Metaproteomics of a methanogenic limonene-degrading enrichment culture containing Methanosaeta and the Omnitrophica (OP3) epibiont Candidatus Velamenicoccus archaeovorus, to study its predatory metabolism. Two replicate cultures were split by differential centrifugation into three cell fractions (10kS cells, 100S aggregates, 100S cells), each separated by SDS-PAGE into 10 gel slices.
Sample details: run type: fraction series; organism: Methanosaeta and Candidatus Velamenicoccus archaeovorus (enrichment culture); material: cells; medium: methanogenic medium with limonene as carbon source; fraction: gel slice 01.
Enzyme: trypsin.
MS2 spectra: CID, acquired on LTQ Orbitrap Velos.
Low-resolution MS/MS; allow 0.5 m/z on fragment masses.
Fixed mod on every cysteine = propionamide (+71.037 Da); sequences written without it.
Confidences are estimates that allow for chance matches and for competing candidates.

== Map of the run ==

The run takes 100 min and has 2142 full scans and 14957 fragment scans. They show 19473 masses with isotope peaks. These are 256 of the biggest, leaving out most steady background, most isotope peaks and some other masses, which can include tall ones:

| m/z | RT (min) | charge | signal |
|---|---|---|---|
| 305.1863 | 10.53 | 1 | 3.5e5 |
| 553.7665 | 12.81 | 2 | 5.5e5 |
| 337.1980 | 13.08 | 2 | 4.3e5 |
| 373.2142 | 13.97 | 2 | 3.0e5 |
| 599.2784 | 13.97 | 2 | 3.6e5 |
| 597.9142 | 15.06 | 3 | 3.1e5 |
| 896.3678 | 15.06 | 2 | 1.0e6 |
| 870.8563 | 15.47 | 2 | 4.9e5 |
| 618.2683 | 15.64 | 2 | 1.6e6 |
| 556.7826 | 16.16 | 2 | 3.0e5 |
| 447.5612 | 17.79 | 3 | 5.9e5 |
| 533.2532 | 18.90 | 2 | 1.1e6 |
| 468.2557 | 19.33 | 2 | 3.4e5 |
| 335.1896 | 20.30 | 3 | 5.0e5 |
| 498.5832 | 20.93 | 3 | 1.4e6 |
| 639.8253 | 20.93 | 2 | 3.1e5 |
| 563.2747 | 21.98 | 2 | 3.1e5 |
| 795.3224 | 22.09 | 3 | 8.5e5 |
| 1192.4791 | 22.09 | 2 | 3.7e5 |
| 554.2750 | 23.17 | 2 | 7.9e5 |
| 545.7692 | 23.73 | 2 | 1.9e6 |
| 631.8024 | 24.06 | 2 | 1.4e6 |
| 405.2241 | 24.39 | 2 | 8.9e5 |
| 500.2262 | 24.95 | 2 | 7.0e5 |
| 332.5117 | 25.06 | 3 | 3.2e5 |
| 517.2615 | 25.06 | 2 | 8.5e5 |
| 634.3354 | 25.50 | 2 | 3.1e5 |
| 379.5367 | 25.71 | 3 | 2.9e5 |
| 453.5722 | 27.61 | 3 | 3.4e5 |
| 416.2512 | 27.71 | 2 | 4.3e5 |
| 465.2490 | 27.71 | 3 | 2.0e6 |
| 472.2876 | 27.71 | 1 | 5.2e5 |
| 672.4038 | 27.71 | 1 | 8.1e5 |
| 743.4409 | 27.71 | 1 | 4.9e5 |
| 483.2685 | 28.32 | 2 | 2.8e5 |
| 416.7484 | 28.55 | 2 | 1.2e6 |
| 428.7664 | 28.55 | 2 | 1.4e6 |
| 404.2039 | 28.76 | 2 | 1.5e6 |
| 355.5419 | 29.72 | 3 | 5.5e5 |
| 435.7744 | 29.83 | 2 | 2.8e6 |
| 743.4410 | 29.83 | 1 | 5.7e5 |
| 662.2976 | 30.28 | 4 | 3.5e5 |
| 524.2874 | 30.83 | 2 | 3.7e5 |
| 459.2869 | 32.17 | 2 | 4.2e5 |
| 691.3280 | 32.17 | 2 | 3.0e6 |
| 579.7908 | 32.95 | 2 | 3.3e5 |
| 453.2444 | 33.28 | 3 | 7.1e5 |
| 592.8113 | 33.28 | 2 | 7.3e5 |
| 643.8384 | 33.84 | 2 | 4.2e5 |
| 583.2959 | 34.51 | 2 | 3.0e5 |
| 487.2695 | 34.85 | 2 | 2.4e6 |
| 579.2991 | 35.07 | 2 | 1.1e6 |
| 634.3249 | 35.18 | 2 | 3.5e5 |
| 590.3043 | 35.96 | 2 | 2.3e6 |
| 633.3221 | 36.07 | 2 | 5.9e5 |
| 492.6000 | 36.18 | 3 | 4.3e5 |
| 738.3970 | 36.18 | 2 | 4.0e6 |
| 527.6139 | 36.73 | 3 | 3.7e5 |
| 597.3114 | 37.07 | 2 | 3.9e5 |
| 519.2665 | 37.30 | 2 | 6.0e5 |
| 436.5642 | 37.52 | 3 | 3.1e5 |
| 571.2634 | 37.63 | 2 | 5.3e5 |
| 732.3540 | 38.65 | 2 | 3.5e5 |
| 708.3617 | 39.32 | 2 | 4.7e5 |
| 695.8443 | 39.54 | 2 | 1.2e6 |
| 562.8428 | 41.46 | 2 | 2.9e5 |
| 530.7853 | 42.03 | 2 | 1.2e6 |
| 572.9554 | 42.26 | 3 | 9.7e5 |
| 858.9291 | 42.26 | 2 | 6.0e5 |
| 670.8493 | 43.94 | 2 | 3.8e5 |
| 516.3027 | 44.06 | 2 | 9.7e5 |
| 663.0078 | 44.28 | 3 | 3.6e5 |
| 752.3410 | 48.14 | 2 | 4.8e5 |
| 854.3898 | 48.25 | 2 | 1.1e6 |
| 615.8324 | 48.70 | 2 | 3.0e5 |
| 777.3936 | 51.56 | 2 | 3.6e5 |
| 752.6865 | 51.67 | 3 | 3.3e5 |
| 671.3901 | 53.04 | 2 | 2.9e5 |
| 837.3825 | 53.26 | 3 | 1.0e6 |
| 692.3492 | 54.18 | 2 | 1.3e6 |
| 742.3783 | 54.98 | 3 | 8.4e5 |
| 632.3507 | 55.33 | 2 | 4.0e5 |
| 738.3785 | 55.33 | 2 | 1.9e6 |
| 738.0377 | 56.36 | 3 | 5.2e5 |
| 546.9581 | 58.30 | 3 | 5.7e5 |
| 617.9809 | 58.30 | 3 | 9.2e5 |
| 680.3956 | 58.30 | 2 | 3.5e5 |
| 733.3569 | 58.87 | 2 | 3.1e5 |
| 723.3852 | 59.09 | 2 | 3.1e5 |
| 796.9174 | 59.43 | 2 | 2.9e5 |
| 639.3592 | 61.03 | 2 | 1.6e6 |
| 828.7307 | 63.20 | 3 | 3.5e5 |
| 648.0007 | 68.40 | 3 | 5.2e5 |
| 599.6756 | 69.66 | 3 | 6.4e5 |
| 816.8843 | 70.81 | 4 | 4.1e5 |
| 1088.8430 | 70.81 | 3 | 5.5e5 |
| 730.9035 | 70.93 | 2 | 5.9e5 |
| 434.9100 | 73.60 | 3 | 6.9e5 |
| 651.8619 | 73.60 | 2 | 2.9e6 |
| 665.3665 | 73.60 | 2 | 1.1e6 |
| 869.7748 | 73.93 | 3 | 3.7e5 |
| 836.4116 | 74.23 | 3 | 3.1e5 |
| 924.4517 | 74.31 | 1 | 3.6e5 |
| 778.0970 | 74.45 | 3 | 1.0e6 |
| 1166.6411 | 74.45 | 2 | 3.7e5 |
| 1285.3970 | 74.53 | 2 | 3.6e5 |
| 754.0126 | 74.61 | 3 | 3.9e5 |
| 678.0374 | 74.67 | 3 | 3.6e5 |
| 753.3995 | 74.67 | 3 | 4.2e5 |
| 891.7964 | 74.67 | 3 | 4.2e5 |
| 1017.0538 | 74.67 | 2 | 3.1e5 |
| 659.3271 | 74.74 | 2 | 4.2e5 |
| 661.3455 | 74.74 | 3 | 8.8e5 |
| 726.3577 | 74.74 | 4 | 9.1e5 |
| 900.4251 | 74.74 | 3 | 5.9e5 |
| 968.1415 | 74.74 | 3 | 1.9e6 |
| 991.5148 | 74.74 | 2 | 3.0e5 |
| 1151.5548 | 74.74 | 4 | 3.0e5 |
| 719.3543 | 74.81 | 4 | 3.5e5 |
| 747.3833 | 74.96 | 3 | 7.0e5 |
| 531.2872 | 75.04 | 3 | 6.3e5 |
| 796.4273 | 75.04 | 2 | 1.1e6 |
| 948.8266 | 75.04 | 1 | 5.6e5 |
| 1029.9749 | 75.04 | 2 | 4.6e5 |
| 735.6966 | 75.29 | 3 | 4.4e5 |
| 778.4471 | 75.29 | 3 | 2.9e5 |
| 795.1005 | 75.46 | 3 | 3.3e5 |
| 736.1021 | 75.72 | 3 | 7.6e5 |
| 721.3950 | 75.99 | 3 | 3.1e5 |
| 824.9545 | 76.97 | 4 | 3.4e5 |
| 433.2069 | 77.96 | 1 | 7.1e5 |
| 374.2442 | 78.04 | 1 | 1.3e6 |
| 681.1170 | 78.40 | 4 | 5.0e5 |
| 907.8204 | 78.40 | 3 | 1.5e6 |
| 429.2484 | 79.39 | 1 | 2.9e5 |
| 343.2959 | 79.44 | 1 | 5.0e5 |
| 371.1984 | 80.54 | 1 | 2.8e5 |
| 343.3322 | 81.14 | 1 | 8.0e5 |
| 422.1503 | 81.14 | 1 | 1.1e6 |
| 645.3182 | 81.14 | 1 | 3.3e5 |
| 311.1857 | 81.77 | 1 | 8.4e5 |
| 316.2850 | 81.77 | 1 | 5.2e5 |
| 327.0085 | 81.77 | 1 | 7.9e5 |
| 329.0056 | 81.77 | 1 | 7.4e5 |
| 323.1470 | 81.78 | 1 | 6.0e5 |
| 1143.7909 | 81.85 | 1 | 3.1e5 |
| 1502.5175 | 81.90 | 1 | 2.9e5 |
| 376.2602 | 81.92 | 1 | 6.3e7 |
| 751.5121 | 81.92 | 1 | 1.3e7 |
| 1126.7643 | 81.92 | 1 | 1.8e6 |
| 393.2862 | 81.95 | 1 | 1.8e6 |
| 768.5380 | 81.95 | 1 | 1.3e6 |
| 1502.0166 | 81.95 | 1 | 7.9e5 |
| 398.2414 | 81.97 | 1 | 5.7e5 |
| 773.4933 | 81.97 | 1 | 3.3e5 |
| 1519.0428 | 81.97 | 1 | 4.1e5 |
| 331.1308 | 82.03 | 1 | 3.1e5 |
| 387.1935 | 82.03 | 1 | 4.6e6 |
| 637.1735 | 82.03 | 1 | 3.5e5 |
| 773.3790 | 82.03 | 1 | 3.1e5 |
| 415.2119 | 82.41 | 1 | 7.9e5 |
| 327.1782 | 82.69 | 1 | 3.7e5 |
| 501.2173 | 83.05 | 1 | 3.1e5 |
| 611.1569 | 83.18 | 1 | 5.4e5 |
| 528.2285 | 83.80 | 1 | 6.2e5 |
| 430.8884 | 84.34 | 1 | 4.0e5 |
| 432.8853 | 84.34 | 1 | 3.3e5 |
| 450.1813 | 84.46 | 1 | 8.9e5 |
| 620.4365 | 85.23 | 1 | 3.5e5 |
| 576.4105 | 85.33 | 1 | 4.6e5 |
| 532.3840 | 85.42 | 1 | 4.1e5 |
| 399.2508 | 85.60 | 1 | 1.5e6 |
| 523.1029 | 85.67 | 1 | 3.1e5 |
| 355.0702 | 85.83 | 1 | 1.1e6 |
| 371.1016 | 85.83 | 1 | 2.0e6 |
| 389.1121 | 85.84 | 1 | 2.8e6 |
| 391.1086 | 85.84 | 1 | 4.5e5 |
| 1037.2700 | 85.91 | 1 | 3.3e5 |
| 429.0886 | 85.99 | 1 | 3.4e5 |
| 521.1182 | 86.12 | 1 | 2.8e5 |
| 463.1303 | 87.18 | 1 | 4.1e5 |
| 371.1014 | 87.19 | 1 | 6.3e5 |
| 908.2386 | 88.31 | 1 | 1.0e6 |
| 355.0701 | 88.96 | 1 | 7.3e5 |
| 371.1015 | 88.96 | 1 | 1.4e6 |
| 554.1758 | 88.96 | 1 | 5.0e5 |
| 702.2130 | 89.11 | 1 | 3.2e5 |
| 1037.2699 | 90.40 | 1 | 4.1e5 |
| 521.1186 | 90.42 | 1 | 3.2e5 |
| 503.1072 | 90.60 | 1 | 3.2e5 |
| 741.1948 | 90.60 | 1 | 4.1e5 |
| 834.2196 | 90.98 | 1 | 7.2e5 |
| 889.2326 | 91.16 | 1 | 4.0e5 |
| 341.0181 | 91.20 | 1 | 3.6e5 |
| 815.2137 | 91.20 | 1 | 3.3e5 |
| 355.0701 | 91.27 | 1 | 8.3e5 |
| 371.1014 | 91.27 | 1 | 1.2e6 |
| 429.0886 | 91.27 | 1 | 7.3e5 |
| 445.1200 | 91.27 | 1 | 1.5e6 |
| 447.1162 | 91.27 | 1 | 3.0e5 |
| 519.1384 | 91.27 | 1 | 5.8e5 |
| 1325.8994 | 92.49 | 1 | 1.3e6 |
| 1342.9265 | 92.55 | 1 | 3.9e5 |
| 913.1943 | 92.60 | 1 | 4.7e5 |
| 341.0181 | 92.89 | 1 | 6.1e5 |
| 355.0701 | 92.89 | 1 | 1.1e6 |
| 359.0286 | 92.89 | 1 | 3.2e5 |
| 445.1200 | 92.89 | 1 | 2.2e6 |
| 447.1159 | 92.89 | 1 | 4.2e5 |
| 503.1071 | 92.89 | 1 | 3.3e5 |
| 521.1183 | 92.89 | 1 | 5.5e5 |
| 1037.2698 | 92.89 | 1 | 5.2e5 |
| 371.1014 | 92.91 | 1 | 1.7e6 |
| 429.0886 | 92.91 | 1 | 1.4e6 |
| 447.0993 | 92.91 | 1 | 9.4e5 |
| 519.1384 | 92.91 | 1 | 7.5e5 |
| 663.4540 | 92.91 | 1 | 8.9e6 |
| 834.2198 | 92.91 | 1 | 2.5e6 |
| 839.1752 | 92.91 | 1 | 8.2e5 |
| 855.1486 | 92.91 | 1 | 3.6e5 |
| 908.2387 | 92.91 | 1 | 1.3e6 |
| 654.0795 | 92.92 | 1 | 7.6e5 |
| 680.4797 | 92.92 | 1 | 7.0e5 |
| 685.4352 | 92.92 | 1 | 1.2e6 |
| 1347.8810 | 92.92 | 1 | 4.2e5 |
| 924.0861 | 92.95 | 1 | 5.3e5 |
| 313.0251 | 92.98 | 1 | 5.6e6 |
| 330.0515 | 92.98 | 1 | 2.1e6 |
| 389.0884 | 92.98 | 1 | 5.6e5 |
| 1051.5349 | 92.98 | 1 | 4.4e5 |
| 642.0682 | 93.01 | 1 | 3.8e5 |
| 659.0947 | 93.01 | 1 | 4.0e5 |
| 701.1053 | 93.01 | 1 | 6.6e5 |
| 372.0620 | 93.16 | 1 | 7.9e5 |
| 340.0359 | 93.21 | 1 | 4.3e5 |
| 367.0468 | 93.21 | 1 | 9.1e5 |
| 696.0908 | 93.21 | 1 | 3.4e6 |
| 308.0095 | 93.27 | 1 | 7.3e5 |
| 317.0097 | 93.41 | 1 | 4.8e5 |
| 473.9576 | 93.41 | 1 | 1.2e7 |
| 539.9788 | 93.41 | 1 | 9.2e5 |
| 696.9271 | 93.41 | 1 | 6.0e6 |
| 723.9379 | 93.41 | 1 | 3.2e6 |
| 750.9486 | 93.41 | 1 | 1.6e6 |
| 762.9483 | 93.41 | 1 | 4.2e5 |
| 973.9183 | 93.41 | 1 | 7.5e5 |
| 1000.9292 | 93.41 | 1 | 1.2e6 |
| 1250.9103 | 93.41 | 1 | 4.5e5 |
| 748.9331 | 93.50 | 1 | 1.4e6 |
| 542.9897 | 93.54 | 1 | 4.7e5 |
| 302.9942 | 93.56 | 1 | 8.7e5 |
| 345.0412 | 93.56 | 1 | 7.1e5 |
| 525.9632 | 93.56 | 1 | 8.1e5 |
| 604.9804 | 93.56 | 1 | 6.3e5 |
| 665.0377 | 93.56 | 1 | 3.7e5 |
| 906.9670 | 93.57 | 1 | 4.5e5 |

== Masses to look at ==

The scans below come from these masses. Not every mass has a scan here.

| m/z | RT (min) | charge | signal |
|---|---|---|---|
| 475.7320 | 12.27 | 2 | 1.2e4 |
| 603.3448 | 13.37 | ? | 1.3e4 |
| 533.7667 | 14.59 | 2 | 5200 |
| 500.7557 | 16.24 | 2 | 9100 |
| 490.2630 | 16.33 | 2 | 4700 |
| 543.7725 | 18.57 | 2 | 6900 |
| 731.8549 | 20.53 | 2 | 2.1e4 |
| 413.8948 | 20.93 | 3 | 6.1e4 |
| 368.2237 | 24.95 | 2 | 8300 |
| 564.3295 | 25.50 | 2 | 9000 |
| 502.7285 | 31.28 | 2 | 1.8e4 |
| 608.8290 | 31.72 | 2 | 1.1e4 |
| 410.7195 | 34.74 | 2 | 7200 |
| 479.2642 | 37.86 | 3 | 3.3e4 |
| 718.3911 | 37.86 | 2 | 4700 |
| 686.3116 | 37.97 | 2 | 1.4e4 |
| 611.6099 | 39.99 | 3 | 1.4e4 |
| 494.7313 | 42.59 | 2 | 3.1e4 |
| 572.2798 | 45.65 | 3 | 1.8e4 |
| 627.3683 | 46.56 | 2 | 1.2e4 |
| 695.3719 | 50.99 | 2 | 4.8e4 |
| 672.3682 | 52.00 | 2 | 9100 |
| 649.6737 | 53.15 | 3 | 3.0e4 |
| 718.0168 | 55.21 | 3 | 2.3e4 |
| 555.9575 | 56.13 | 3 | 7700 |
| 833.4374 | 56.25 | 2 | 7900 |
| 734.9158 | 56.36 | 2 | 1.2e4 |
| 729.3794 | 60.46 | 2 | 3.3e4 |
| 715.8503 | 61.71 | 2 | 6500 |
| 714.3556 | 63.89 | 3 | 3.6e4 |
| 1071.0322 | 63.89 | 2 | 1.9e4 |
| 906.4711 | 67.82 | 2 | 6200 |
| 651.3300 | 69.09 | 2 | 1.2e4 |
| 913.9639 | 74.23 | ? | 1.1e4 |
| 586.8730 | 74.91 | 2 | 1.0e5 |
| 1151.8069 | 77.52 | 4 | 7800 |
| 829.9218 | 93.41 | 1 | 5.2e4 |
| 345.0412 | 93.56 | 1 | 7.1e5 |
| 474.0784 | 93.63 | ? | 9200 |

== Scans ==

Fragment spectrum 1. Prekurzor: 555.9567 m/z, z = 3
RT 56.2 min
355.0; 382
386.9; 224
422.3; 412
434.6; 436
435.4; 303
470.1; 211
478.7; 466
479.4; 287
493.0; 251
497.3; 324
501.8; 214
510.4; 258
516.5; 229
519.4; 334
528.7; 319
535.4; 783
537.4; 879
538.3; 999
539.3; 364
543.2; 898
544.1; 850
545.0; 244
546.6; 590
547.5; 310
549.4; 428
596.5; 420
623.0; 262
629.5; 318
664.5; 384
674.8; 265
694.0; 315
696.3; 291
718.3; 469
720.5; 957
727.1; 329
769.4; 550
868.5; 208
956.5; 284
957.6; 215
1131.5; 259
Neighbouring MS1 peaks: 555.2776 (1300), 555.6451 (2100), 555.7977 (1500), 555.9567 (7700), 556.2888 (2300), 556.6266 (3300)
Peaks accounted for: {"422.3": "y3 +FQK", "535.4": "y4 +I", "664.5": "y5 +E", "519.4": "y8++ +DEE", "720.5": "y12++", "516.5": "b5", "629.5": "b6 +L", "501.8": "b9++ +DEE", "1131.5": "b10 +E", "623.0": "b11++ +I", "696.3": "b12++ +F", "510.4": "y8-H2O++", "493.0": "b9-H2O++"}
Sequence: LISTTLDEEEIFQK 0.90

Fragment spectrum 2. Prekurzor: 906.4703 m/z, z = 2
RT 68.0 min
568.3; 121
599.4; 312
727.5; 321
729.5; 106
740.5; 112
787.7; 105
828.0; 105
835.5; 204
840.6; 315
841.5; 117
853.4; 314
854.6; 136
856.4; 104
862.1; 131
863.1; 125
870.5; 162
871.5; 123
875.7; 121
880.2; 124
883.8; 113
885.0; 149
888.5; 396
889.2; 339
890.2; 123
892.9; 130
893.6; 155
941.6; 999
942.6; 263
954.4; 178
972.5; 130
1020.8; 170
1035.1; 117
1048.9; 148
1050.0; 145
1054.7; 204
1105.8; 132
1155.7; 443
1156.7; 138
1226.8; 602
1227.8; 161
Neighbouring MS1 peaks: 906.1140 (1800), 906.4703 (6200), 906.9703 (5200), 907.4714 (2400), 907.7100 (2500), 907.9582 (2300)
Peaks accounted for: {"599.4": "y4", "727.5": "y5 +Q", "840.6": "y6 +L", "941.6": "y7 +T", "1054.7": "y8 +I", "1155.7": "y9 +T", "1226.8": "y10 +A", "972.5": "b9", "568.3": "b5-H2O", "740.5": "b7-H2O", "841.5": "y6 iso1", "942.6": "y7 iso1", "1156.7": "y9 iso1", "1227.8": "y10 iso1"}
Sequence: ENQTLATITLQNYFR 0.99

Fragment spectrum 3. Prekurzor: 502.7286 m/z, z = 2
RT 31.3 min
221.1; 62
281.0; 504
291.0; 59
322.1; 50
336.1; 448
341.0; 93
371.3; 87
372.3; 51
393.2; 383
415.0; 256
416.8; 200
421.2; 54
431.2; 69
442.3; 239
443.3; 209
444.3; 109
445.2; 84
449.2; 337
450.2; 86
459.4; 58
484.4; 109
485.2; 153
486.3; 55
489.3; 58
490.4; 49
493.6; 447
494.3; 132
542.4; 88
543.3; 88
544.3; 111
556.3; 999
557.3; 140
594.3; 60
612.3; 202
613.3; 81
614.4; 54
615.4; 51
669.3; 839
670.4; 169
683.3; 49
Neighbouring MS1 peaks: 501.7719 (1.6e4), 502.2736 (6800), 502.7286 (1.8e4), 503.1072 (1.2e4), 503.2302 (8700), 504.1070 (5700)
Peaks accounted for: {"322.1": "y2 +M[+15.9949]R", "393.2": "y3 +A", "556.3": "y4 +Y", "669.3": "y5 +L", "416.8": "y6++ +Y", "336.1": "b3 +DGY", "449.2": "b4 +L", "612.3": "b5 +Y", "683.3": "b6 +A", "431.2": "b4-H2O", "594.3": "b5-H2O", "421.2": "a4", "493.6": "prec-H2O++", "450.2": "b4 iso1", "557.3": "y4 iso1", "613.3": "b5 iso1", "670.4": "y5 iso1"}
Sequence: DGYLYAM[+15.9949]R 0.99

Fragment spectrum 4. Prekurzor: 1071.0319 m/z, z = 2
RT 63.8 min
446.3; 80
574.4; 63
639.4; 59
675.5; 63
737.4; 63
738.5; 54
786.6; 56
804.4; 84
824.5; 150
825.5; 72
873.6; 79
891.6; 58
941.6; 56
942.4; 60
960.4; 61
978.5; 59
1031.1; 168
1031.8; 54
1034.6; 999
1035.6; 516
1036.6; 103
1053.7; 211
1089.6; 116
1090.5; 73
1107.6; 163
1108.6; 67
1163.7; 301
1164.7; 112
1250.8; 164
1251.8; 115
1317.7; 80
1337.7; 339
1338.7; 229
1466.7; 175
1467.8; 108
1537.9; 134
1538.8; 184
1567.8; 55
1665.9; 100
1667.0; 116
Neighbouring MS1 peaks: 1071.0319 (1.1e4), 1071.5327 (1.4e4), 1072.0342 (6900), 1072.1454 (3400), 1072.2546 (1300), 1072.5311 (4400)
Peaks accounted for: {"446.3": "y3 +WLK", "574.4": "y4 +Q", "737.4": "y5 +Y", "824.5": "y6 +S", "1034.6": "y8 +PL", "1163.7": "y9 +E", "1250.8": "y10 +S", "1337.7": "y11 +S", "1466.7": "y12 +E", "1537.9": "y13 +A", "1665.9": "y14 +Q", "675.5": "b7", "804.4": "b8 +E", "891.6": "b9 +S", "978.5": "b10 +S", "1107.6": "b11 +E", "1317.7": "b13 +PL", "1567.8": "b15 +SY", "786.6": "b8-H2O", "960.4": "b10-H2O", "1089.6": "b11-H2O", "825.5": "y6 iso1", "1035.6": "y8 iso1", "1108.6": "b11 iso1", "1164.7": "y9 iso1", "1251.8": "y10 iso1", "1338.7": "y11 iso1", "1467.8": "y12 iso1", "1667.0": "y14 iso1"}
Sequence: AAFSVQAESSEPLSYQWLK 0.99

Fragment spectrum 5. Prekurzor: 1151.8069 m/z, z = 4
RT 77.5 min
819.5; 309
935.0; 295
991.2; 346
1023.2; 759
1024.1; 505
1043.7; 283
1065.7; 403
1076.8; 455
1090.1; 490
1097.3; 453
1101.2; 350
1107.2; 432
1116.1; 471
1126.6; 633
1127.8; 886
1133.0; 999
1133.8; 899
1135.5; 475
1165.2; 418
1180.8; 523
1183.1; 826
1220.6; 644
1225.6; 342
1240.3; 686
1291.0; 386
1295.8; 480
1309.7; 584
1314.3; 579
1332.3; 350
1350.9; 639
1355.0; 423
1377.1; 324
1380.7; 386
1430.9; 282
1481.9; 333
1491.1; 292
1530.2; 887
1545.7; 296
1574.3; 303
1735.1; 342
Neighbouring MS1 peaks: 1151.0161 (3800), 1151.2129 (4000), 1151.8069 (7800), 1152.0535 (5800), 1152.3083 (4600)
Peaks accounted for: none made
Sequence: unidentified

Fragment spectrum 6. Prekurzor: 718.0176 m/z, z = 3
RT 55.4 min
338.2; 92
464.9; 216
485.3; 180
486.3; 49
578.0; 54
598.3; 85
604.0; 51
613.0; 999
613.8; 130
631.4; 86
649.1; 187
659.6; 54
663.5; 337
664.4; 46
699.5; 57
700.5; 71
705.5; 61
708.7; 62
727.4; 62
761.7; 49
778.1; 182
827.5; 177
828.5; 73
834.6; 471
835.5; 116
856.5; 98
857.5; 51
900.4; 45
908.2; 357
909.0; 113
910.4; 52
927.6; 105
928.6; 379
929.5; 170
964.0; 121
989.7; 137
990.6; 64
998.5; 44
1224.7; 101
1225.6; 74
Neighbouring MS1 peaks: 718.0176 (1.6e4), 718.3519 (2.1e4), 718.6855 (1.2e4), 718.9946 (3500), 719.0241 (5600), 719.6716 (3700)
Peaks accounted for: {"338.2": "y2 +YR", "485.3": "y3 +F", "598.3": "y4 +L", "727.4": "y5 +E", "856.5": "y6 +E", "927.6": "y7 +A", "998.5": "y8 +A", "1224.7": "y10 +PE", "613.0": "y10++", "663.5": "y11++ +T", "761.7": "y13++ +PV", "631.4": "b5", "827.5": "b7 +PV", "928.6": "b8 +T", "464.9": "b8++", "578.0": "b10++ +PE", "649.1": "b12++ +AA", "778.1": "b14++ +EE", "834.6": "b15++ +L", "908.2": "b16++ +F", "989.7": "b17++ +Y", "604.0": "y10-H2O++", "700.5": "a6", "900.4": "a8", "486.3": "y3 iso1", "828.5": "b7 iso1", "857.5": "y6 iso1", "929.5": "b8 iso1"}
Sequence: M[+15.9949]RPTEPVTPEAAEELFYR 0.99

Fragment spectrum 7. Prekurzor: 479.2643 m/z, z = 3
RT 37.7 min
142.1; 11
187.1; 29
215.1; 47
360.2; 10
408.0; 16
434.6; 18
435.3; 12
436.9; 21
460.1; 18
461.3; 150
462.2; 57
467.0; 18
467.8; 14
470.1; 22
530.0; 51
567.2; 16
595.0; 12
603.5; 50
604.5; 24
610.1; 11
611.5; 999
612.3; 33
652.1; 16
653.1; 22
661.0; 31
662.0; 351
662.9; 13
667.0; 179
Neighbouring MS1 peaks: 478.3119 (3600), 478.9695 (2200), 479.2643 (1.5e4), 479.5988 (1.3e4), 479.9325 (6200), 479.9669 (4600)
Peaks accounted for: {"611.5": "y10++", "662.0": "y11++ +T", "215.1": "b2 +IT", "187.1": "a2"}
Sequence: ITYAQLEKEVNK 0.90

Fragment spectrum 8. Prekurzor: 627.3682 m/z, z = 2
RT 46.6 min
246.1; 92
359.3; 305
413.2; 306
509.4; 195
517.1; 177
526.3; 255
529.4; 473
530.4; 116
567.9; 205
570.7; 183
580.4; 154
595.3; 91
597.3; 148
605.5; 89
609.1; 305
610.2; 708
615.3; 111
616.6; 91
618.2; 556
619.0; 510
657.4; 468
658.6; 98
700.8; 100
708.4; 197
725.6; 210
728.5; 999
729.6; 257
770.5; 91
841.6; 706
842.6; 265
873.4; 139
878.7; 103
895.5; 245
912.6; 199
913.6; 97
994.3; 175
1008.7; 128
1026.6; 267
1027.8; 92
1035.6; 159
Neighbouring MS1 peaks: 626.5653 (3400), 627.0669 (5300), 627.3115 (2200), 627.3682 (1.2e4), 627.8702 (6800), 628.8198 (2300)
Peaks accounted for: {"246.1": "y2 +AR", "359.3": "y3 +L", "529.4": "y5 +GL", "657.4": "y6 +Q", "728.5": "y7 +A", "841.6": "y8 +L", "912.6": "y9 +A", "1026.6": "y10 +N", "413.2": "b4", "526.3": "b5 +L", "597.3": "b6 +A", "725.6": "b7 +Q", "895.5": "b9 +GL", "1008.7": "b10 +L", "509.4": "b5-NH3", "580.4": "b6-NH3", "708.4": "b7-NH3", "618.2": "prec-H2O++", "530.4": "y5 iso1", "658.6": "y6 iso1", "729.6": "y7 iso1", "842.6": "y8 iso1", "913.6": "y9 iso1", "1027.8": "y10 iso1"}
Sequence: INNALAQGLLAR 0.99

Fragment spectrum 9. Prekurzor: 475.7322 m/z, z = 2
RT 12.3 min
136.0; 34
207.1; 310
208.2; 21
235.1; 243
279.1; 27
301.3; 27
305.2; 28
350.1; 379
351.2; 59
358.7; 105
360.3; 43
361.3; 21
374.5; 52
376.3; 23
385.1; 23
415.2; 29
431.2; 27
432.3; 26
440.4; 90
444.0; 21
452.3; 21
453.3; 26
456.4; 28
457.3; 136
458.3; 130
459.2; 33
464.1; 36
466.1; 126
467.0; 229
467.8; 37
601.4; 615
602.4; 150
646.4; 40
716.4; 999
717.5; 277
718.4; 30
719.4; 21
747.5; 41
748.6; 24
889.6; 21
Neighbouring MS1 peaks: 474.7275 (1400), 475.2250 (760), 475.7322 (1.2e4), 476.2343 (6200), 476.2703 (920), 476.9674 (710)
Peaks accounted for: {"305.2": "y3 +TGK", "376.3": "y4 +A", "601.4": "y6 +PQ", "301.3": "y6++", "716.4": "y7 +D", "358.7": "y7++", "440.4": "y8++ +Y", "235.1": "b2 +AY", "350.1": "b3 +D", "646.4": "b6 +PQA", "747.5": "b7 +T", "207.1": "a2", "467.0": "prec-H2O++", "136.0": "immonium Y", "351.2": "b3 iso1", "602.4": "y6 iso1", "717.5": "y7 iso1", "748.6": "b7 iso1"}
Sequence: AYDPQATGK 0.99

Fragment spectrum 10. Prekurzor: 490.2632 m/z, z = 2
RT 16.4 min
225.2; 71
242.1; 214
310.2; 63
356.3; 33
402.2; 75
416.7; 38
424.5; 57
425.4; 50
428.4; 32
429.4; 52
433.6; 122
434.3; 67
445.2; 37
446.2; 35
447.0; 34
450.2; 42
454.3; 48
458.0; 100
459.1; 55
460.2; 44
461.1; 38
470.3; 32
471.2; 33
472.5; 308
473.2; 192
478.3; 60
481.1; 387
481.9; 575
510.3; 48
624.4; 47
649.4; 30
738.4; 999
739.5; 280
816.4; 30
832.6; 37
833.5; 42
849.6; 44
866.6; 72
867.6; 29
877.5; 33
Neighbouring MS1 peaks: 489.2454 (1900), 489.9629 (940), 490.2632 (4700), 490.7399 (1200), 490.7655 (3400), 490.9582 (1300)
Peaks accounted for: {"310.2": "y2 +YK", "510.3": "y4 +SI", "624.4": "y5 +N", "738.4": "y6 +N", "866.6": "y7 +Q", "433.6": "y7++", "242.1": "b2 +IQ", "356.3": "b3 +N", "470.3": "b4 +N", "833.5": "b7 +SIY", "225.2": "b2-NH3", "816.4": "b7-NH3", "481.1": "prec-H2O++", "739.5": "y6 iso1", "867.6": "y7 iso1"}
Sequence: IQNNSIYK 0.99

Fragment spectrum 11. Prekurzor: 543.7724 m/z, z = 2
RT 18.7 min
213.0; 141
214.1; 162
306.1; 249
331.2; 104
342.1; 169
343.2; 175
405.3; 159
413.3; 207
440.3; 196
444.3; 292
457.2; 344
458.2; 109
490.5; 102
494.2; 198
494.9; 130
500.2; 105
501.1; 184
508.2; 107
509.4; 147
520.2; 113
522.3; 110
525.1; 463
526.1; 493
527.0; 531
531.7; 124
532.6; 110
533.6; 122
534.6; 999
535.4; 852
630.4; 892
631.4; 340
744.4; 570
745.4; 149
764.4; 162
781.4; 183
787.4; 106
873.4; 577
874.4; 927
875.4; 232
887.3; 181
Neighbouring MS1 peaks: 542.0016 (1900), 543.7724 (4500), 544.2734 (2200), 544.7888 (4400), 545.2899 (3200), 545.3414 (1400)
Peaks accounted for: {"306.1": "y2 +MR", "405.3": "y3 +V", "630.4": "y5 +PQ", "744.4": "y6 +N", "873.4": "y7 +E", "494.2": "y8++ +N", "214.1": "b2 +VN", "343.2": "b3 +E", "457.2": "b4 +N", "781.4": "b7 +PQV", "440.3": "b4-NH3", "764.4": "b7-NH3", "534.6": "prec-H2O++", "458.2": "b4 iso1", "631.4": "y5 iso1", "745.4": "y6 iso1"}
Sequence: VNENPQVMR 0.99

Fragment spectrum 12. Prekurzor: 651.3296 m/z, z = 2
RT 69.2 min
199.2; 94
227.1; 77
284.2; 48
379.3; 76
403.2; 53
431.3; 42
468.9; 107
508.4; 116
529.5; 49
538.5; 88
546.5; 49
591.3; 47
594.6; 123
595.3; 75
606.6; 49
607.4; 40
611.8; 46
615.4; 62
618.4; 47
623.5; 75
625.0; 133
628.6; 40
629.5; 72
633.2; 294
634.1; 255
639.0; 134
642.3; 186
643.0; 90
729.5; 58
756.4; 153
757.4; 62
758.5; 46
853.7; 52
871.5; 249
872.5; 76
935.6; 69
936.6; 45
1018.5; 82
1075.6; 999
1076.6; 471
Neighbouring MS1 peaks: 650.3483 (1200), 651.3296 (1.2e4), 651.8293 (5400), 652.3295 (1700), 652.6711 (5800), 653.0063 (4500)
Peaks accounted for: {"379.3": "y3 +GFR", "508.4": "y4 +E", "756.4": "y6 +TF", "871.5": "y7 +D", "1018.5": "y8 +F", "1075.6": "y9 +G", "538.5": "y9++", "227.1": "b2 +II", "284.2": "b3 +G", "431.3": "b4 +F", "546.5": "b5 +D", "629.5": "b6-H2O", "199.2": "a2", "642.3": "prec-H2O++", "757.4": "y6 iso1", "872.5": "y7 iso1", "1076.6": "y9 iso1"}
Sequence: IIGFDTFEGFR 0.99

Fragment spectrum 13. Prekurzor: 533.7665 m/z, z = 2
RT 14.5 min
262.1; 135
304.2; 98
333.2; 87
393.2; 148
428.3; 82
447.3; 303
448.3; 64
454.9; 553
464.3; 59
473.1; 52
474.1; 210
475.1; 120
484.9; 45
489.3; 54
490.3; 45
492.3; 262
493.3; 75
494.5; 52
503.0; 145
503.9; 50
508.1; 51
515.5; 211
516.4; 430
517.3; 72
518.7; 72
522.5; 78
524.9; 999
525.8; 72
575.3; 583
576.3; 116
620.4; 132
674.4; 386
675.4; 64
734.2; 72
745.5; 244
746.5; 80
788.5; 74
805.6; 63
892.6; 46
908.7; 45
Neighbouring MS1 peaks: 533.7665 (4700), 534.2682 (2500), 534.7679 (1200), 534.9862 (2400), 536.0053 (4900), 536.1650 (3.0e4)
Peaks accounted for: {"262.1": "y2 +SR", "333.2": "y3 +A", "447.3": "y4 +N", "575.3": "y5 +Q", "674.4": "y6 +V", "745.5": "y7 +A", "454.9": "y8++ +Y", "393.2": "b4", "492.3": "b5 +V", "620.4": "b6 +Q", "734.2": "b7 +N", "304.2": "b3-H2O", "788.5": "b8-NH3", "464.3": "a5", "524.9": "prec-H2O++", "448.3": "y4 iso1", "493.3": "b5 iso1", "576.3": "y5 iso1", "675.4": "y6 iso1", "746.5": "y7 iso1"}
Sequence: GTYAVQNASR 0.99

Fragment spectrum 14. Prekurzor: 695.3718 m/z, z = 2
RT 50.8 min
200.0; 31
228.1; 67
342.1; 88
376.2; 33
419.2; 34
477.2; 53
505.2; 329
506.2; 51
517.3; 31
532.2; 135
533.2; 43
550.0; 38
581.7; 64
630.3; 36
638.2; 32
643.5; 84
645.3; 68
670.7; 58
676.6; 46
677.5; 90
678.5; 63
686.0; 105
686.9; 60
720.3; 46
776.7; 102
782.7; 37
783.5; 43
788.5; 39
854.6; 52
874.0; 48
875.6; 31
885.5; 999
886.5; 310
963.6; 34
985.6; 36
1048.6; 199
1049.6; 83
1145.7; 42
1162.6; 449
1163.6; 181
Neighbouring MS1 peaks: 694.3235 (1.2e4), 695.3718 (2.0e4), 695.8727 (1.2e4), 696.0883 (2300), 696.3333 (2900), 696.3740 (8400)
Peaks accounted for: {"517.3": "y5", "630.3": "y6 +L", "788.5": "y8 +SA", "885.5": "y9 +P", "1048.6": "y10 +Y", "1162.6": "y11 +N", "581.7": "y11++", "228.1": "b2 +NI", "342.1": "b3 +N", "505.2": "b4 +Y", "1145.7": "y11-NH3", "200.0": "a2", "477.2": "a4", "686.0": "prec-H2O++", "506.2": "b4 iso1", "886.5": "y9 iso1", "1049.6": "y10 iso1", "1163.6": "y11 iso1"}
Sequence: NINYPSALEGALK 0.99

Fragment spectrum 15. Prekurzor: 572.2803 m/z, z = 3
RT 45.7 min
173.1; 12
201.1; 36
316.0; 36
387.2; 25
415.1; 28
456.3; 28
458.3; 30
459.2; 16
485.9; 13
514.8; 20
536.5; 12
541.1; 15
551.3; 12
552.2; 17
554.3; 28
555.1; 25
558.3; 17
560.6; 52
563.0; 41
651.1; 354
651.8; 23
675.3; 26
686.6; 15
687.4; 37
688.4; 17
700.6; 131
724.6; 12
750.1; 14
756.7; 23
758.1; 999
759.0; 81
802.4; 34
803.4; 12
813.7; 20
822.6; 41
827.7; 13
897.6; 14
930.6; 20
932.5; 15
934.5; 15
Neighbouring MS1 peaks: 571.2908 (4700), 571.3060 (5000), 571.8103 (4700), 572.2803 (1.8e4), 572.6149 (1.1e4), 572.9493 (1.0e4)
Peaks accounted for: {"651.1": "y11++", "700.6": "y12++ +V", "758.1": "y13++ +D", "822.6": "y14++ +E", "201.1": "b2 +AE", "316.0": "b3 +D", "415.1": "b4 +V", "387.2": "a4"}
Sequence: AEDVYGYTRDELVGK 0.95

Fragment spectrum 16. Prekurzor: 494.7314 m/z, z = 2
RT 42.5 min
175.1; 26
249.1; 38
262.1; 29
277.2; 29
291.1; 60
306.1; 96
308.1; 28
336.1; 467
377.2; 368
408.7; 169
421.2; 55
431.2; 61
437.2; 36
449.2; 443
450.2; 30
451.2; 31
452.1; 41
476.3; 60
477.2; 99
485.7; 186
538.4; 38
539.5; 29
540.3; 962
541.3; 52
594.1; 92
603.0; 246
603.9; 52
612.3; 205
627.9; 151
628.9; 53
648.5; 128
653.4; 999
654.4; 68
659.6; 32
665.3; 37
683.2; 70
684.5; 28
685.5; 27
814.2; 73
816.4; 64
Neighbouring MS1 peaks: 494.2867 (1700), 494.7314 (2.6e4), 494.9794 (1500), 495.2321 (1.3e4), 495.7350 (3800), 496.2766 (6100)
Against scan 3, this peptide measures about 15.99 Da lighter. Shared peaks include scan 3's b3, b4, b5 and b6. Shifted by that mass, divided by the ion's charge: scan 3's y2 to 306.1, y3 to 377.2, y4 to 540.3, y5 to 653.4, y6++ to 408.7.
Peaks accounted for: {"175.1": "y1 +R", "306.1": "y2 +M", "377.2": "y3 +A", "540.3": "y4 +Y", "653.4": "y5 +L", "816.4": "y6 +Y", "408.7": "y6++", "437.2": "y7++ +G", "336.1": "b3 +DGY", "449.2": "b4 +L", "612.3": "b5 +Y", "683.2": "b6 +A", "814.2": "b7 +M", "431.2": "b4-H2O", "594.1": "b5-H2O", "665.3": "b6-H2O", "308.1": "a3", "421.2": "a4", "485.7": "prec-H2O++", "450.2": "b4 iso1", "541.3": "y4 iso1", "654.4": "y5 iso1"}
Sequence: DGYLYAMR 0.99

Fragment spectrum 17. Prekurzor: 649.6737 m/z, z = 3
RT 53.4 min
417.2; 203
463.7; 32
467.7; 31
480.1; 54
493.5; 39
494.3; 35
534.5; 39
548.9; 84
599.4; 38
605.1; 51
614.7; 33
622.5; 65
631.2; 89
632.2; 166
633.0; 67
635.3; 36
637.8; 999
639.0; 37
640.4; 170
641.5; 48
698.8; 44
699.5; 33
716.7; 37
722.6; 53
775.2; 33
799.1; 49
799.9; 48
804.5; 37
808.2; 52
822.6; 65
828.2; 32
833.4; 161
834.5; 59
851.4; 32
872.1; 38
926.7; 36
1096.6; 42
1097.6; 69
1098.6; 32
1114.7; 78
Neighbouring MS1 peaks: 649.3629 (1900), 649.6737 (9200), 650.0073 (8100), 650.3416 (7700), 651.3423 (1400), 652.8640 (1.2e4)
Peaks accounted for: {"622.5": "y6", "833.4": "y8 +PN", "417.2": "y8++", "467.7": "y9++ +T", "722.6": "y14++", "822.6": "y16++ +SI", "872.1": "y17++ +V", "926.7": "b9", "1114.7": "b11 +ST", "808.2": "b16++", "1096.6": "b11-H2O", "548.9": "b11-H2O++ or y16+++", "834.5": "y8 iso1"}
Sequence: GFVSIAHTLSTPNAAFASR 0.99

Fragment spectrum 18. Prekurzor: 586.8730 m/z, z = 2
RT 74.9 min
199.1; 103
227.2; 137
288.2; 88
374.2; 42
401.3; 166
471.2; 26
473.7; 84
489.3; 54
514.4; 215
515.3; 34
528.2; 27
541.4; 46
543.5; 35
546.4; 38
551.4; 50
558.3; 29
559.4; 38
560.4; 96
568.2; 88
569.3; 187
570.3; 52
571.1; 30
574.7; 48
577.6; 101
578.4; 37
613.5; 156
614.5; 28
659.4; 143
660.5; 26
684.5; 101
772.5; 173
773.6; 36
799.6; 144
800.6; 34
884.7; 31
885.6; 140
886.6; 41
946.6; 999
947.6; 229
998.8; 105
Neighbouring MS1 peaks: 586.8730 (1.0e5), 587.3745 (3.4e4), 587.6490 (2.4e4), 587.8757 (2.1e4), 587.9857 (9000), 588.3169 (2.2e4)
Peaks accounted for: {"288.2": "y2 +LR", "401.3": "y3 +L", "514.4": "y4 +L", "613.5": "y5 +V", "684.5": "y6 +A", "799.6": "y7 +D", "946.6": "y8 +F", "473.7": "y8++", "227.2": "b2 +II", "374.2": "b3 +F", "489.3": "b4 +D", "560.4": "b5 +A", "659.4": "b6 +V", "772.5": "b7 +L", "885.6": "b8 +L", "998.8": "b9 +L", "471.2": "b4-H2O", "199.1": "a2", "515.3": "y4 iso1", "614.5": "y5 iso1", "660.5": "b6 iso1", "773.6": "b7 iso1", "800.6": "y7 iso1", "886.6": "b8 iso1", "947.6": "y8 iso1"}
Sequence: IIFDAVLLLR 0.99

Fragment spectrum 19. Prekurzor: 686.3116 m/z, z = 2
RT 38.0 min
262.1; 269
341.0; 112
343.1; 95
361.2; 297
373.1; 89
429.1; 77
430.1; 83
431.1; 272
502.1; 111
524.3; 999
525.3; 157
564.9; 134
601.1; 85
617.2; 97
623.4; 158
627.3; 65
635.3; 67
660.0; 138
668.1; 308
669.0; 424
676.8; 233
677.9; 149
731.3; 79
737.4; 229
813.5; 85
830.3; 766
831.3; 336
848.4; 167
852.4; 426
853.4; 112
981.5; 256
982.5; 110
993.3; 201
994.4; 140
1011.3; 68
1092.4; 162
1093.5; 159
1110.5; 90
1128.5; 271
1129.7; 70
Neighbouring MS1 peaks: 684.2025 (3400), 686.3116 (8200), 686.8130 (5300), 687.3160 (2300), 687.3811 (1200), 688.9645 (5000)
Peaks accounted for: {"262.1": "y2 +SR", "361.2": "y3 +V", "524.3": "y4 +Y", "623.4": "y5 +V", "737.4": "y6 +N", "852.4": "y7 +D", "981.5": "y8 +E", "1128.5": "y9 +F", "564.9": "y9++", "635.3": "b5", "848.4": "b7 +NV", "1011.3": "b8 +Y", "1110.5": "b9 +V", "373.1": "b3-H2O", "502.1": "b4-H2O", "617.2": "b5-H2O", "731.3": "b6-H2O", "830.3": "b7-H2O", "1092.4": "b9-H2O", "525.3": "y4 iso1", "831.3": "b7-H2O iso1", "853.4": "y7 iso1", "982.5": "y8 iso1", "1129.7": "y9 iso1"}
Sequence: ENFEDNVYVSR 0.99

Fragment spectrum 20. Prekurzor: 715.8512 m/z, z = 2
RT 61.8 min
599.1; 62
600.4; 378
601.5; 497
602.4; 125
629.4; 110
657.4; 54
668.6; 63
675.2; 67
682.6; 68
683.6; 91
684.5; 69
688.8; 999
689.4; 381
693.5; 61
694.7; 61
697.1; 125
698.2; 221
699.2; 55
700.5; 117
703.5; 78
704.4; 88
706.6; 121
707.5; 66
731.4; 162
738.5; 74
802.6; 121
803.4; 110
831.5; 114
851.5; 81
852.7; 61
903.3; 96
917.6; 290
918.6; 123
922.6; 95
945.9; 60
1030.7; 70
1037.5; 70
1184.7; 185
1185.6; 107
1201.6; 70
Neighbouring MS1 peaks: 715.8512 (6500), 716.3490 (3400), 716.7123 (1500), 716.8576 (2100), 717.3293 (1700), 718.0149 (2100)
Peaks accounted for: {"738.5": "y6", "851.5": "y7 +L", "922.6": "y8 +A", "1037.5": "y9 +D", "1184.7": "y10 +F", "693.5": "b6", "917.6": "b8-H2O", "918.6": "b8-H2O iso1", "1185.6": "y10 iso1"}
Sequence: M[+15.9949]VFDALEIADYK 0.90

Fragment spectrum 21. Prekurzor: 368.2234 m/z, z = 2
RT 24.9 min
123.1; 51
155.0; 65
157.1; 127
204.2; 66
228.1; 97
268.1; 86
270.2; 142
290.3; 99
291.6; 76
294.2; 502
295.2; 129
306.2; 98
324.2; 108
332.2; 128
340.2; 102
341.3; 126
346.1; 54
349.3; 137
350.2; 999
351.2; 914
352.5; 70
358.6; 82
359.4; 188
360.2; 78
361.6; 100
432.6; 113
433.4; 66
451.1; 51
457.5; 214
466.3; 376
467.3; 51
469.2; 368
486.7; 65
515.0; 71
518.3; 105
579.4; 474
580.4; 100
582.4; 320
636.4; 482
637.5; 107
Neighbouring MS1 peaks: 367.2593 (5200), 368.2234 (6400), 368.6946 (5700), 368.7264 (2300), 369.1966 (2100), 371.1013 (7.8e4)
Peaks accounted for: {"204.2": "y2 +GK", "466.3": "y4 +VY", "579.4": "y5 +L", "290.3": "y5++", "636.4": "y6 +G", "157.1": "b2 +VG", "270.2": "b3 +L", "350.2": "y3-NH3", "341.3": "a4", "359.4": "prec-H2O++", "467.3": "y4 iso1", "580.4": "y5 iso1", "637.5": "y6 iso1"}
Sequence: VGLVYGK 0.55

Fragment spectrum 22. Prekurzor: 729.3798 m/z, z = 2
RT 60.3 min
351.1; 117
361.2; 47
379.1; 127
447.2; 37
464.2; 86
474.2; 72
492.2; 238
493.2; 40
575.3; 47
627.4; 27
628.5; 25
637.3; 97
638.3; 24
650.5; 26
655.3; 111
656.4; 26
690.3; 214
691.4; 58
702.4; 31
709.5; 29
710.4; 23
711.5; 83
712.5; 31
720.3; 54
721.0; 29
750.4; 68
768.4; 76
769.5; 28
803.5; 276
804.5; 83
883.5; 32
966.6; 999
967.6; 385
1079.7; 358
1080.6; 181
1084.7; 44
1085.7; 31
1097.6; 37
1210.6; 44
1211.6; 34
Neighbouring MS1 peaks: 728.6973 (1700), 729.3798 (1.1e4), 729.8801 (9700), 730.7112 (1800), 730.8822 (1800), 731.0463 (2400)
Peaks accounted for: {"575.3": "y5", "690.3": "y6 +D", "803.5": "y7 +L", "966.6": "y8 +Y", "1079.7": "y9 +I", "650.5": "y11++ +GY", "379.1": "b4", "492.2": "b5 +I", "655.3": "b6 +Y", "768.4": "b7 +L", "883.5": "b8 +D", "1097.6": "b10 +DV", "1210.6": "b11 +L", "474.2": "b5-H2O", "637.3": "b6-H2O", "750.4": "b7-H2O", "351.1": "a4", "464.2": "a5", "627.4": "a6", "720.3": "prec-H2O++", "493.2": "b5 iso1", "638.3": "b6-H2O iso1", "656.4": "b6 iso1", "691.4": "y6 iso1", "769.5": "b7 iso1", "804.5": "y7 iso1", "967.6": "y8 iso1", "1080.6": "y9 iso1", "1211.6": "b11 iso1"}
Sequence: TGGYIYLDDVLTK 0.99

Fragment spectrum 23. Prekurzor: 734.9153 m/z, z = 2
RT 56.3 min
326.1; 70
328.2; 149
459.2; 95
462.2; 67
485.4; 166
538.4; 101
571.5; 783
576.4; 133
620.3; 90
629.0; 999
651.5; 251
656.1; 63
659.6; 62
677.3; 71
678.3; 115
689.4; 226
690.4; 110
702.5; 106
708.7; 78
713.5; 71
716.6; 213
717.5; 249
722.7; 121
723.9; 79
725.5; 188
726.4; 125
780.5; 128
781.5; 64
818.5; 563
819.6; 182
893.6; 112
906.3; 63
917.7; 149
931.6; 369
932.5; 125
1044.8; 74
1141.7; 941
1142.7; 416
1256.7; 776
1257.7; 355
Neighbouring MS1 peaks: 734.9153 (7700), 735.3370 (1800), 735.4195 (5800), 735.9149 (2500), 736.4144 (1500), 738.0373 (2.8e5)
Peaks accounted for: {"462.2": "y4", "576.4": "y5 +N", "689.4": "y6 +I", "818.5": "y7 +E", "931.6": "y8 +I", "1044.8": "y9 +I", "1141.7": "y10 +P", "571.5": "y10++", "1256.7": "y11 +D", "629.0": "y11++", "678.3": "y12++ +V", "328.2": "b3 +IVD", "538.4": "b5 +PI", "651.5": "b6 +I", "780.5": "b7 +E", "893.6": "b8 +I", "690.4": "y6 iso1", "781.5": "b7 iso1", "819.6": "y7 iso1", "932.5": "y8 iso1", "1142.7": "y10 iso1", "1257.7": "y11 iso1"}
Sequence: IVDPIIEINSEVK 0.99

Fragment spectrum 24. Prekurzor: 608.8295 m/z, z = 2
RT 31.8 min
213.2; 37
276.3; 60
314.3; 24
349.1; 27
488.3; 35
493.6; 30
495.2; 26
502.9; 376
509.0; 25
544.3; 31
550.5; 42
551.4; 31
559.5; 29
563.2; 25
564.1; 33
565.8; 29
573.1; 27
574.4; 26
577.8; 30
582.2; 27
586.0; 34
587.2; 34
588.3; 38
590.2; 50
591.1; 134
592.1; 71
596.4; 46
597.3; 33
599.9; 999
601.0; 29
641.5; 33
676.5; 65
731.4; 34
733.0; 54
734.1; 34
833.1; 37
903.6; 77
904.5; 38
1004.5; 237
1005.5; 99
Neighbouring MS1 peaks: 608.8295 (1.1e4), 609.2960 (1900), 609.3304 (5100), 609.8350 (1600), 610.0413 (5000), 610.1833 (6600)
Peaks accounted for: {"276.3": "y2 +TR", "488.3": "y4 +LV", "731.4": "y6 +NE", "903.6": "y8 +GD", "1004.5": "y9 +T", "502.9": "y9++", "213.2": "b2 +VL", "314.3": "b3 +T", "582.2": "b6-H2O", "599.9": "prec-H2O++", "904.5": "y8 iso1", "1005.5": "y9 iso1"}
Sequence: VLTGDNELVTR 0.99

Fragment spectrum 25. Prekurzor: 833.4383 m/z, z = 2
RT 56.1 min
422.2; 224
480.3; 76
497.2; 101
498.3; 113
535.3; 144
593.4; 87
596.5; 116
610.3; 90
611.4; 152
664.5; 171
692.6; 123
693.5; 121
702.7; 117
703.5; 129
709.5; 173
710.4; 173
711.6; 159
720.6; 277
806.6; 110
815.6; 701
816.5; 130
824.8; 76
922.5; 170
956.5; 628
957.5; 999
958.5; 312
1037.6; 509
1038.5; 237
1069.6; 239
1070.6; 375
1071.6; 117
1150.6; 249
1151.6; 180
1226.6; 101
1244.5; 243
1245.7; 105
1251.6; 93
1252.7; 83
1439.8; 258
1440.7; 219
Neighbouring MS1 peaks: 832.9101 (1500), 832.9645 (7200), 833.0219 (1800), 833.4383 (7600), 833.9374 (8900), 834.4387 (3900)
The same neutral mass as scan 1, in a different charge state and at about the same time. The peaks in common include that scan's y3, y4, y5 and y12++.
Peaks accounted for: {"422.2": "y3 +FQK", "535.3": "y4 +I", "664.5": "y5 +E", "922.5": "y7 +EE", "1037.6": "y8 +D", "1150.6": "y9 +L", "1251.6": "y10 +T", "1439.8": "y12 +ST", "720.6": "y12++", "1244.5": "b11", "498.3": "b5-H2O", "611.4": "b6-H2O", "1226.6": "b11-H2O", "824.8": "prec-H2O++", "1038.5": "y8 iso1", "1151.6": "y9 iso1", "1245.7": "b11 iso1", "1252.7": "y10 iso1", "1440.7": "y12 iso1"}
Sequence: LISTTLDEEEIFQK 0.90

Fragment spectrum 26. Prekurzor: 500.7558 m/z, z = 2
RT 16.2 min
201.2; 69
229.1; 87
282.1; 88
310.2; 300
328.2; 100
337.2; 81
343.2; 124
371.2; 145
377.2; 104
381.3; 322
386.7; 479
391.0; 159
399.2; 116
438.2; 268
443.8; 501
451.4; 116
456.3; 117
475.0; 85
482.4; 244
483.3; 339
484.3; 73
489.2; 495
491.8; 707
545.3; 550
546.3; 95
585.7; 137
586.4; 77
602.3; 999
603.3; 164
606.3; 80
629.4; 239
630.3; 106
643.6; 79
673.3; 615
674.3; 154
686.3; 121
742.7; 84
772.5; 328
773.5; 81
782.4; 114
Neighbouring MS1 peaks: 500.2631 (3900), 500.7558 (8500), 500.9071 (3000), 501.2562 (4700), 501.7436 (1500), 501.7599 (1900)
Peaks accounted for: {"377.2": "y3 +SDR", "545.3": "y5 +PA", "602.3": "y6 +G", "673.3": "y7 +A", "337.2": "y7++", "772.5": "y8 +V", "386.7": "y8++", "229.1": "b2 +EV", "328.2": "b3 +V", "399.2": "b4 +A", "456.3": "b5 +G", "310.2": "b3-H2O", "381.3": "b4-H2O", "438.2": "b5-H2O", "606.3": "b7-H2O", "201.2": "a2", "371.2": "a4", "491.8": "prec-H2O++", "546.3": "y5 iso1", "603.3": "y6 iso1", "674.3": "y7 iso1", "773.5": "y8 iso1"}
Sequence: EVVAGPASDR 0.99

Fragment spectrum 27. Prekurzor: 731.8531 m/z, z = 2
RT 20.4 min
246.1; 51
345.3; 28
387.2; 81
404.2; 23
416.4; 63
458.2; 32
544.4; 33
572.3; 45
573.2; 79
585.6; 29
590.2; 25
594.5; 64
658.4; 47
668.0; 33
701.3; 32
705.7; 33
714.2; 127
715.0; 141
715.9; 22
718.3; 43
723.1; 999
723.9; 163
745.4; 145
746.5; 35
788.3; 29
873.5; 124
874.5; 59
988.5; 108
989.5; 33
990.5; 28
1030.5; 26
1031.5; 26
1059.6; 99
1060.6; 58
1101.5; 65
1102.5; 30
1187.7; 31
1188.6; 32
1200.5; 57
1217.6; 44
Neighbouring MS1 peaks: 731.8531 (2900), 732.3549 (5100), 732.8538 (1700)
Peaks accounted for: none made
Sequence: no confident match

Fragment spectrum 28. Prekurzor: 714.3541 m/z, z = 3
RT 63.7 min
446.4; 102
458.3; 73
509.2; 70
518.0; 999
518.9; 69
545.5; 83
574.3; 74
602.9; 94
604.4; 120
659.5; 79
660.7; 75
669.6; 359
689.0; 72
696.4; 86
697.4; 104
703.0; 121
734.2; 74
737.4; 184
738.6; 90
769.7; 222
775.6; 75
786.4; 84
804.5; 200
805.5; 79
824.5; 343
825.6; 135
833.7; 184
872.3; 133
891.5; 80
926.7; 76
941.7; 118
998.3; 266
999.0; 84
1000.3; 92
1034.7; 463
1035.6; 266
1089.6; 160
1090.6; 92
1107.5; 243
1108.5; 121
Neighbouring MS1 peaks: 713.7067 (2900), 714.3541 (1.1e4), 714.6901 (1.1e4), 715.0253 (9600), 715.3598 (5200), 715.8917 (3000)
Same neutral mass as scan 4, in a different charge state and at about the same time. Recurring here: scan 4's b8, b9, b11, y3, y4, y5, y6 and y8.
Peaks accounted for: {"446.4": "y3 +WLK", "574.3": "y4 +Q", "737.4": "y5 +Y", "824.5": "y6 +S", "1034.7": "y8 +PL", "518.0": "y8++", "669.6": "y11++ +SSE", "734.2": "y12++ +E", "769.7": "y13++ +A", "833.7": "y14++ +Q", "926.7": "y16++ +SV", "1000.3": "y17++ +F", "604.4": "b6", "804.5": "b8 +AE", "891.5": "b9 +S", "1107.5": "b11 +SE", "602.9": "b12++ +P", "659.5": "b13++ +L", "703.0": "b14++ +S", "941.7": "b17++ +YQW", "998.3": "b18++ +L", "458.3": "b5-H2O", "786.4": "b8-H2O", "1089.6": "b11-H2O", "545.5": "b11-H2O++", "775.6": "b15-H2O++", "738.6": "y5 iso1", "805.5": "b8 iso1", "825.6": "y6 iso1", "1090.6": "b11-H2O iso1", "1108.5": "b11 iso1"}
Sequence: AAFSVQAESSEPLSYQWLK 0.99

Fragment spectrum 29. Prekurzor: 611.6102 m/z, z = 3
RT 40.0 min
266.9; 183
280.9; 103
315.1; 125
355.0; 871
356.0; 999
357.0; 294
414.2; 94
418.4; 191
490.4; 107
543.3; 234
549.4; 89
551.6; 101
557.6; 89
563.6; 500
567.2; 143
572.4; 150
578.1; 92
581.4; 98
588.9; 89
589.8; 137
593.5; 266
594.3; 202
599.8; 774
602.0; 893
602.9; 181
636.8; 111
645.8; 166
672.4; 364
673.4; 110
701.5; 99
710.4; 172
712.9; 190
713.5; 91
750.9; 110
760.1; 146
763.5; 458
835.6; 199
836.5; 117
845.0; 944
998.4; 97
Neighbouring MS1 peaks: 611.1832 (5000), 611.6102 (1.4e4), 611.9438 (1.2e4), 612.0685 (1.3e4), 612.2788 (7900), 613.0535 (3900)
Peaks accounted for: {"315.1": "y3 +PAK", "414.2": "y4 +V", "543.3": "y5 +E", "672.4": "y6 +E", "418.4": "y7++ +Y", "712.9": "y12++", "763.5": "y13++ +T", "845.0": "y14++ +Y", "563.6": "y14+++", "998.4": "b9", "581.4": "b10++ +Y", "645.8": "b11++ +E", "710.4": "b12++ +E", "760.1": "b13++ +V", "572.4": "b10-H2O++", "636.8": "b11-H2O++", "701.5": "b12-H2O++", "750.9": "b13-H2O++", "673.4": "y6 iso1"}
Sequence: GSYTMHFSSYEEVPAK 0.99

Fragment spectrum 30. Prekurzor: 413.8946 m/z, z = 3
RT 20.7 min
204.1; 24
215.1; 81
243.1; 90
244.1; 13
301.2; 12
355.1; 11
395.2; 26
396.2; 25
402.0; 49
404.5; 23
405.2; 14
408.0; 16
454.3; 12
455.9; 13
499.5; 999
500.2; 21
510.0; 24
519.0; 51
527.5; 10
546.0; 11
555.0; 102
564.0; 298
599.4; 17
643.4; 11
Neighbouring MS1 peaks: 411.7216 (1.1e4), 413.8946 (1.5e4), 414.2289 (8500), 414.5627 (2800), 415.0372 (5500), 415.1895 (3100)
Peaks accounted for: {"204.1": "y2 +GK", "499.5": "y9++", "564.0": "y10++ +E", "243.1": "b2 +LE", "519.0": "b9++", "555.0": "y10-H2O++", "510.0": "b9-H2O++", "215.1": "a2"}
Sequence: LESRPPNIEGK 0.99

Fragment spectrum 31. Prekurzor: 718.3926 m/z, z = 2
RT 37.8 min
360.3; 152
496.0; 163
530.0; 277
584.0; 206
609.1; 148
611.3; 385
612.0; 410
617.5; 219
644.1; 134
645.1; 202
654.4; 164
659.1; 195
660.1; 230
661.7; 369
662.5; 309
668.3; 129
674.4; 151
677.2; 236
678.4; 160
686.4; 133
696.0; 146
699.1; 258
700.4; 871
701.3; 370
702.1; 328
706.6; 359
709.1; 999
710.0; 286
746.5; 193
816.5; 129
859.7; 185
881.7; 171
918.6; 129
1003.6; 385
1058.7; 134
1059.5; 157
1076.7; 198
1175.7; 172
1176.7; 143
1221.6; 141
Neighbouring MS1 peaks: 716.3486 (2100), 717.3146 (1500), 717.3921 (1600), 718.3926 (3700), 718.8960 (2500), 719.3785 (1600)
Peaks accounted for: {"617.5": "y5", "746.5": "y6 +E", "859.7": "y7 +L", "1221.6": "y10 +YAQ", "611.3": "y10++", "1076.7": "b9", "1175.7": "b10 +V", "1059.5": "b9-NH3", "360.3": "y3 or b3-H2O", "530.0": "y9++ or b9-H2O++", "1058.7": "y9 or b9-H2O", "709.1": "prec-H2O++", "1176.7": "b10 iso1"}
Sequence: ITYAQLEKEVNK 0.99

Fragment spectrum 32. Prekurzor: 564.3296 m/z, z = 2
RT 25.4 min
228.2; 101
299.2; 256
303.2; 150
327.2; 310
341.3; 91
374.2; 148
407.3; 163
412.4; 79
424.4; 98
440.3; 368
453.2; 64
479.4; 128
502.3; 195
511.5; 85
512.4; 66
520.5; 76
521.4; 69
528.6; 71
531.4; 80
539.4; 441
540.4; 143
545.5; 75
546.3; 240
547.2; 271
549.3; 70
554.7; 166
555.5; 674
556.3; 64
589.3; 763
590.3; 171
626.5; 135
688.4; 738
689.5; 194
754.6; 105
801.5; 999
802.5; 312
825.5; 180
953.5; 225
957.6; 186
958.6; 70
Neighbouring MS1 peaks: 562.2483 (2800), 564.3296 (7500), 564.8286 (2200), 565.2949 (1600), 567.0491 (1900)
Peaks accounted for: {"303.2": "y2 +QR", "374.2": "y3 +A", "502.3": "y4 +Q", "589.3": "y5 +S", "688.4": "y6 +V", "801.5": "y7 +I", "957.6": "y9 +GV", "479.4": "y9++", "228.2": "b3 +AVG", "327.2": "b4 +V", "440.3": "b5 +I", "539.4": "b6 +V", "626.5": "b7 +S", "754.6": "b8 +Q", "825.5": "b9 +A", "953.5": "b10 +Q", "299.2": "a4", "412.4": "a5", "555.5": "prec-H2O++", "540.4": "b6 iso1", "590.3": "y5 iso1", "689.5": "y6 iso1", "802.5": "y7 iso1", "958.6": "y9 iso1"}
Sequence: AVGVIVSQAQR 0.99

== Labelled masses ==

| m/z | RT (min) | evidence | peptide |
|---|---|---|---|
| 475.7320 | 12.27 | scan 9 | AYDPQATGK |
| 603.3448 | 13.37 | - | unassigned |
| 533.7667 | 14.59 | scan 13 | GTYAVQNASR |
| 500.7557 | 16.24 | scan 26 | EVVAGPASDR |
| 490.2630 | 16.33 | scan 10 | IQNNSIYK |
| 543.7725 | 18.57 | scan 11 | VNENPQVMR |
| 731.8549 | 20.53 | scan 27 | unassigned |
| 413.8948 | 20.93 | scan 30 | LESRPPNIEGK |
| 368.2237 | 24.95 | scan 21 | VGLVYGK (uncertain) |
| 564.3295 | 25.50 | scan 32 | AVGVIVSQAQR |
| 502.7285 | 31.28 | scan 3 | DGYLYAM[+15.9949]R |
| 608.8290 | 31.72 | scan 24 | VLTGDNELVTR |
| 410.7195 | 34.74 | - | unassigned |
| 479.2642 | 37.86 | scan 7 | ITYAQLEKEVNK |
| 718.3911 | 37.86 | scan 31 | ITYAQLEKEVNK |
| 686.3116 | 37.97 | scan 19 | ENFEDNVYVSR |
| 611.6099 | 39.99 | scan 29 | GSYTMHFSSYEEVPAK |
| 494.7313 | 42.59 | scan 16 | DGYLYAMR |
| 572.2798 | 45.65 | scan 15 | AEDVYGYTRDELVGK |
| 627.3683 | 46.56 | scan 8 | INNALAQGLLAR |
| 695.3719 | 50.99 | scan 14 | NINYPSALEGALK |
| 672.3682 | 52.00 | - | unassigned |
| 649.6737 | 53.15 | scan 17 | GFVSIAHTLSTPNAAFASR |
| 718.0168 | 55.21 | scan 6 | M[+15.9949]RPTEPVTPEAAEELFYR |
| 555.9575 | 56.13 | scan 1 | LISTTLDEEEIFQK |
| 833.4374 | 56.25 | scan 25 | LISTTLDEEEIFQK |
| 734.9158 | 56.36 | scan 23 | IVDPIIEINSEVK |
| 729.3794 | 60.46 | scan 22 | TGGYIYLDDVLTK |
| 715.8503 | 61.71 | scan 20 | M[+15.9949]VFDALEIADYK |
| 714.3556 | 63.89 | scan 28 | AAFSVQAESSEPLSYQWLK |
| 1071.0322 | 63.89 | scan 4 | AAFSVQAESSEPLSYQWLK |
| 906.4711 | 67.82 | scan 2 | ENQTLATITLQNYFR |
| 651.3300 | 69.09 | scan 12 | IIGFDTFEGFR |
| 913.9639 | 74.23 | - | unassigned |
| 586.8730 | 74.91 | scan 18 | IIFDAVLLLR |
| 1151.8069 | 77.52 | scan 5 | unassigned |
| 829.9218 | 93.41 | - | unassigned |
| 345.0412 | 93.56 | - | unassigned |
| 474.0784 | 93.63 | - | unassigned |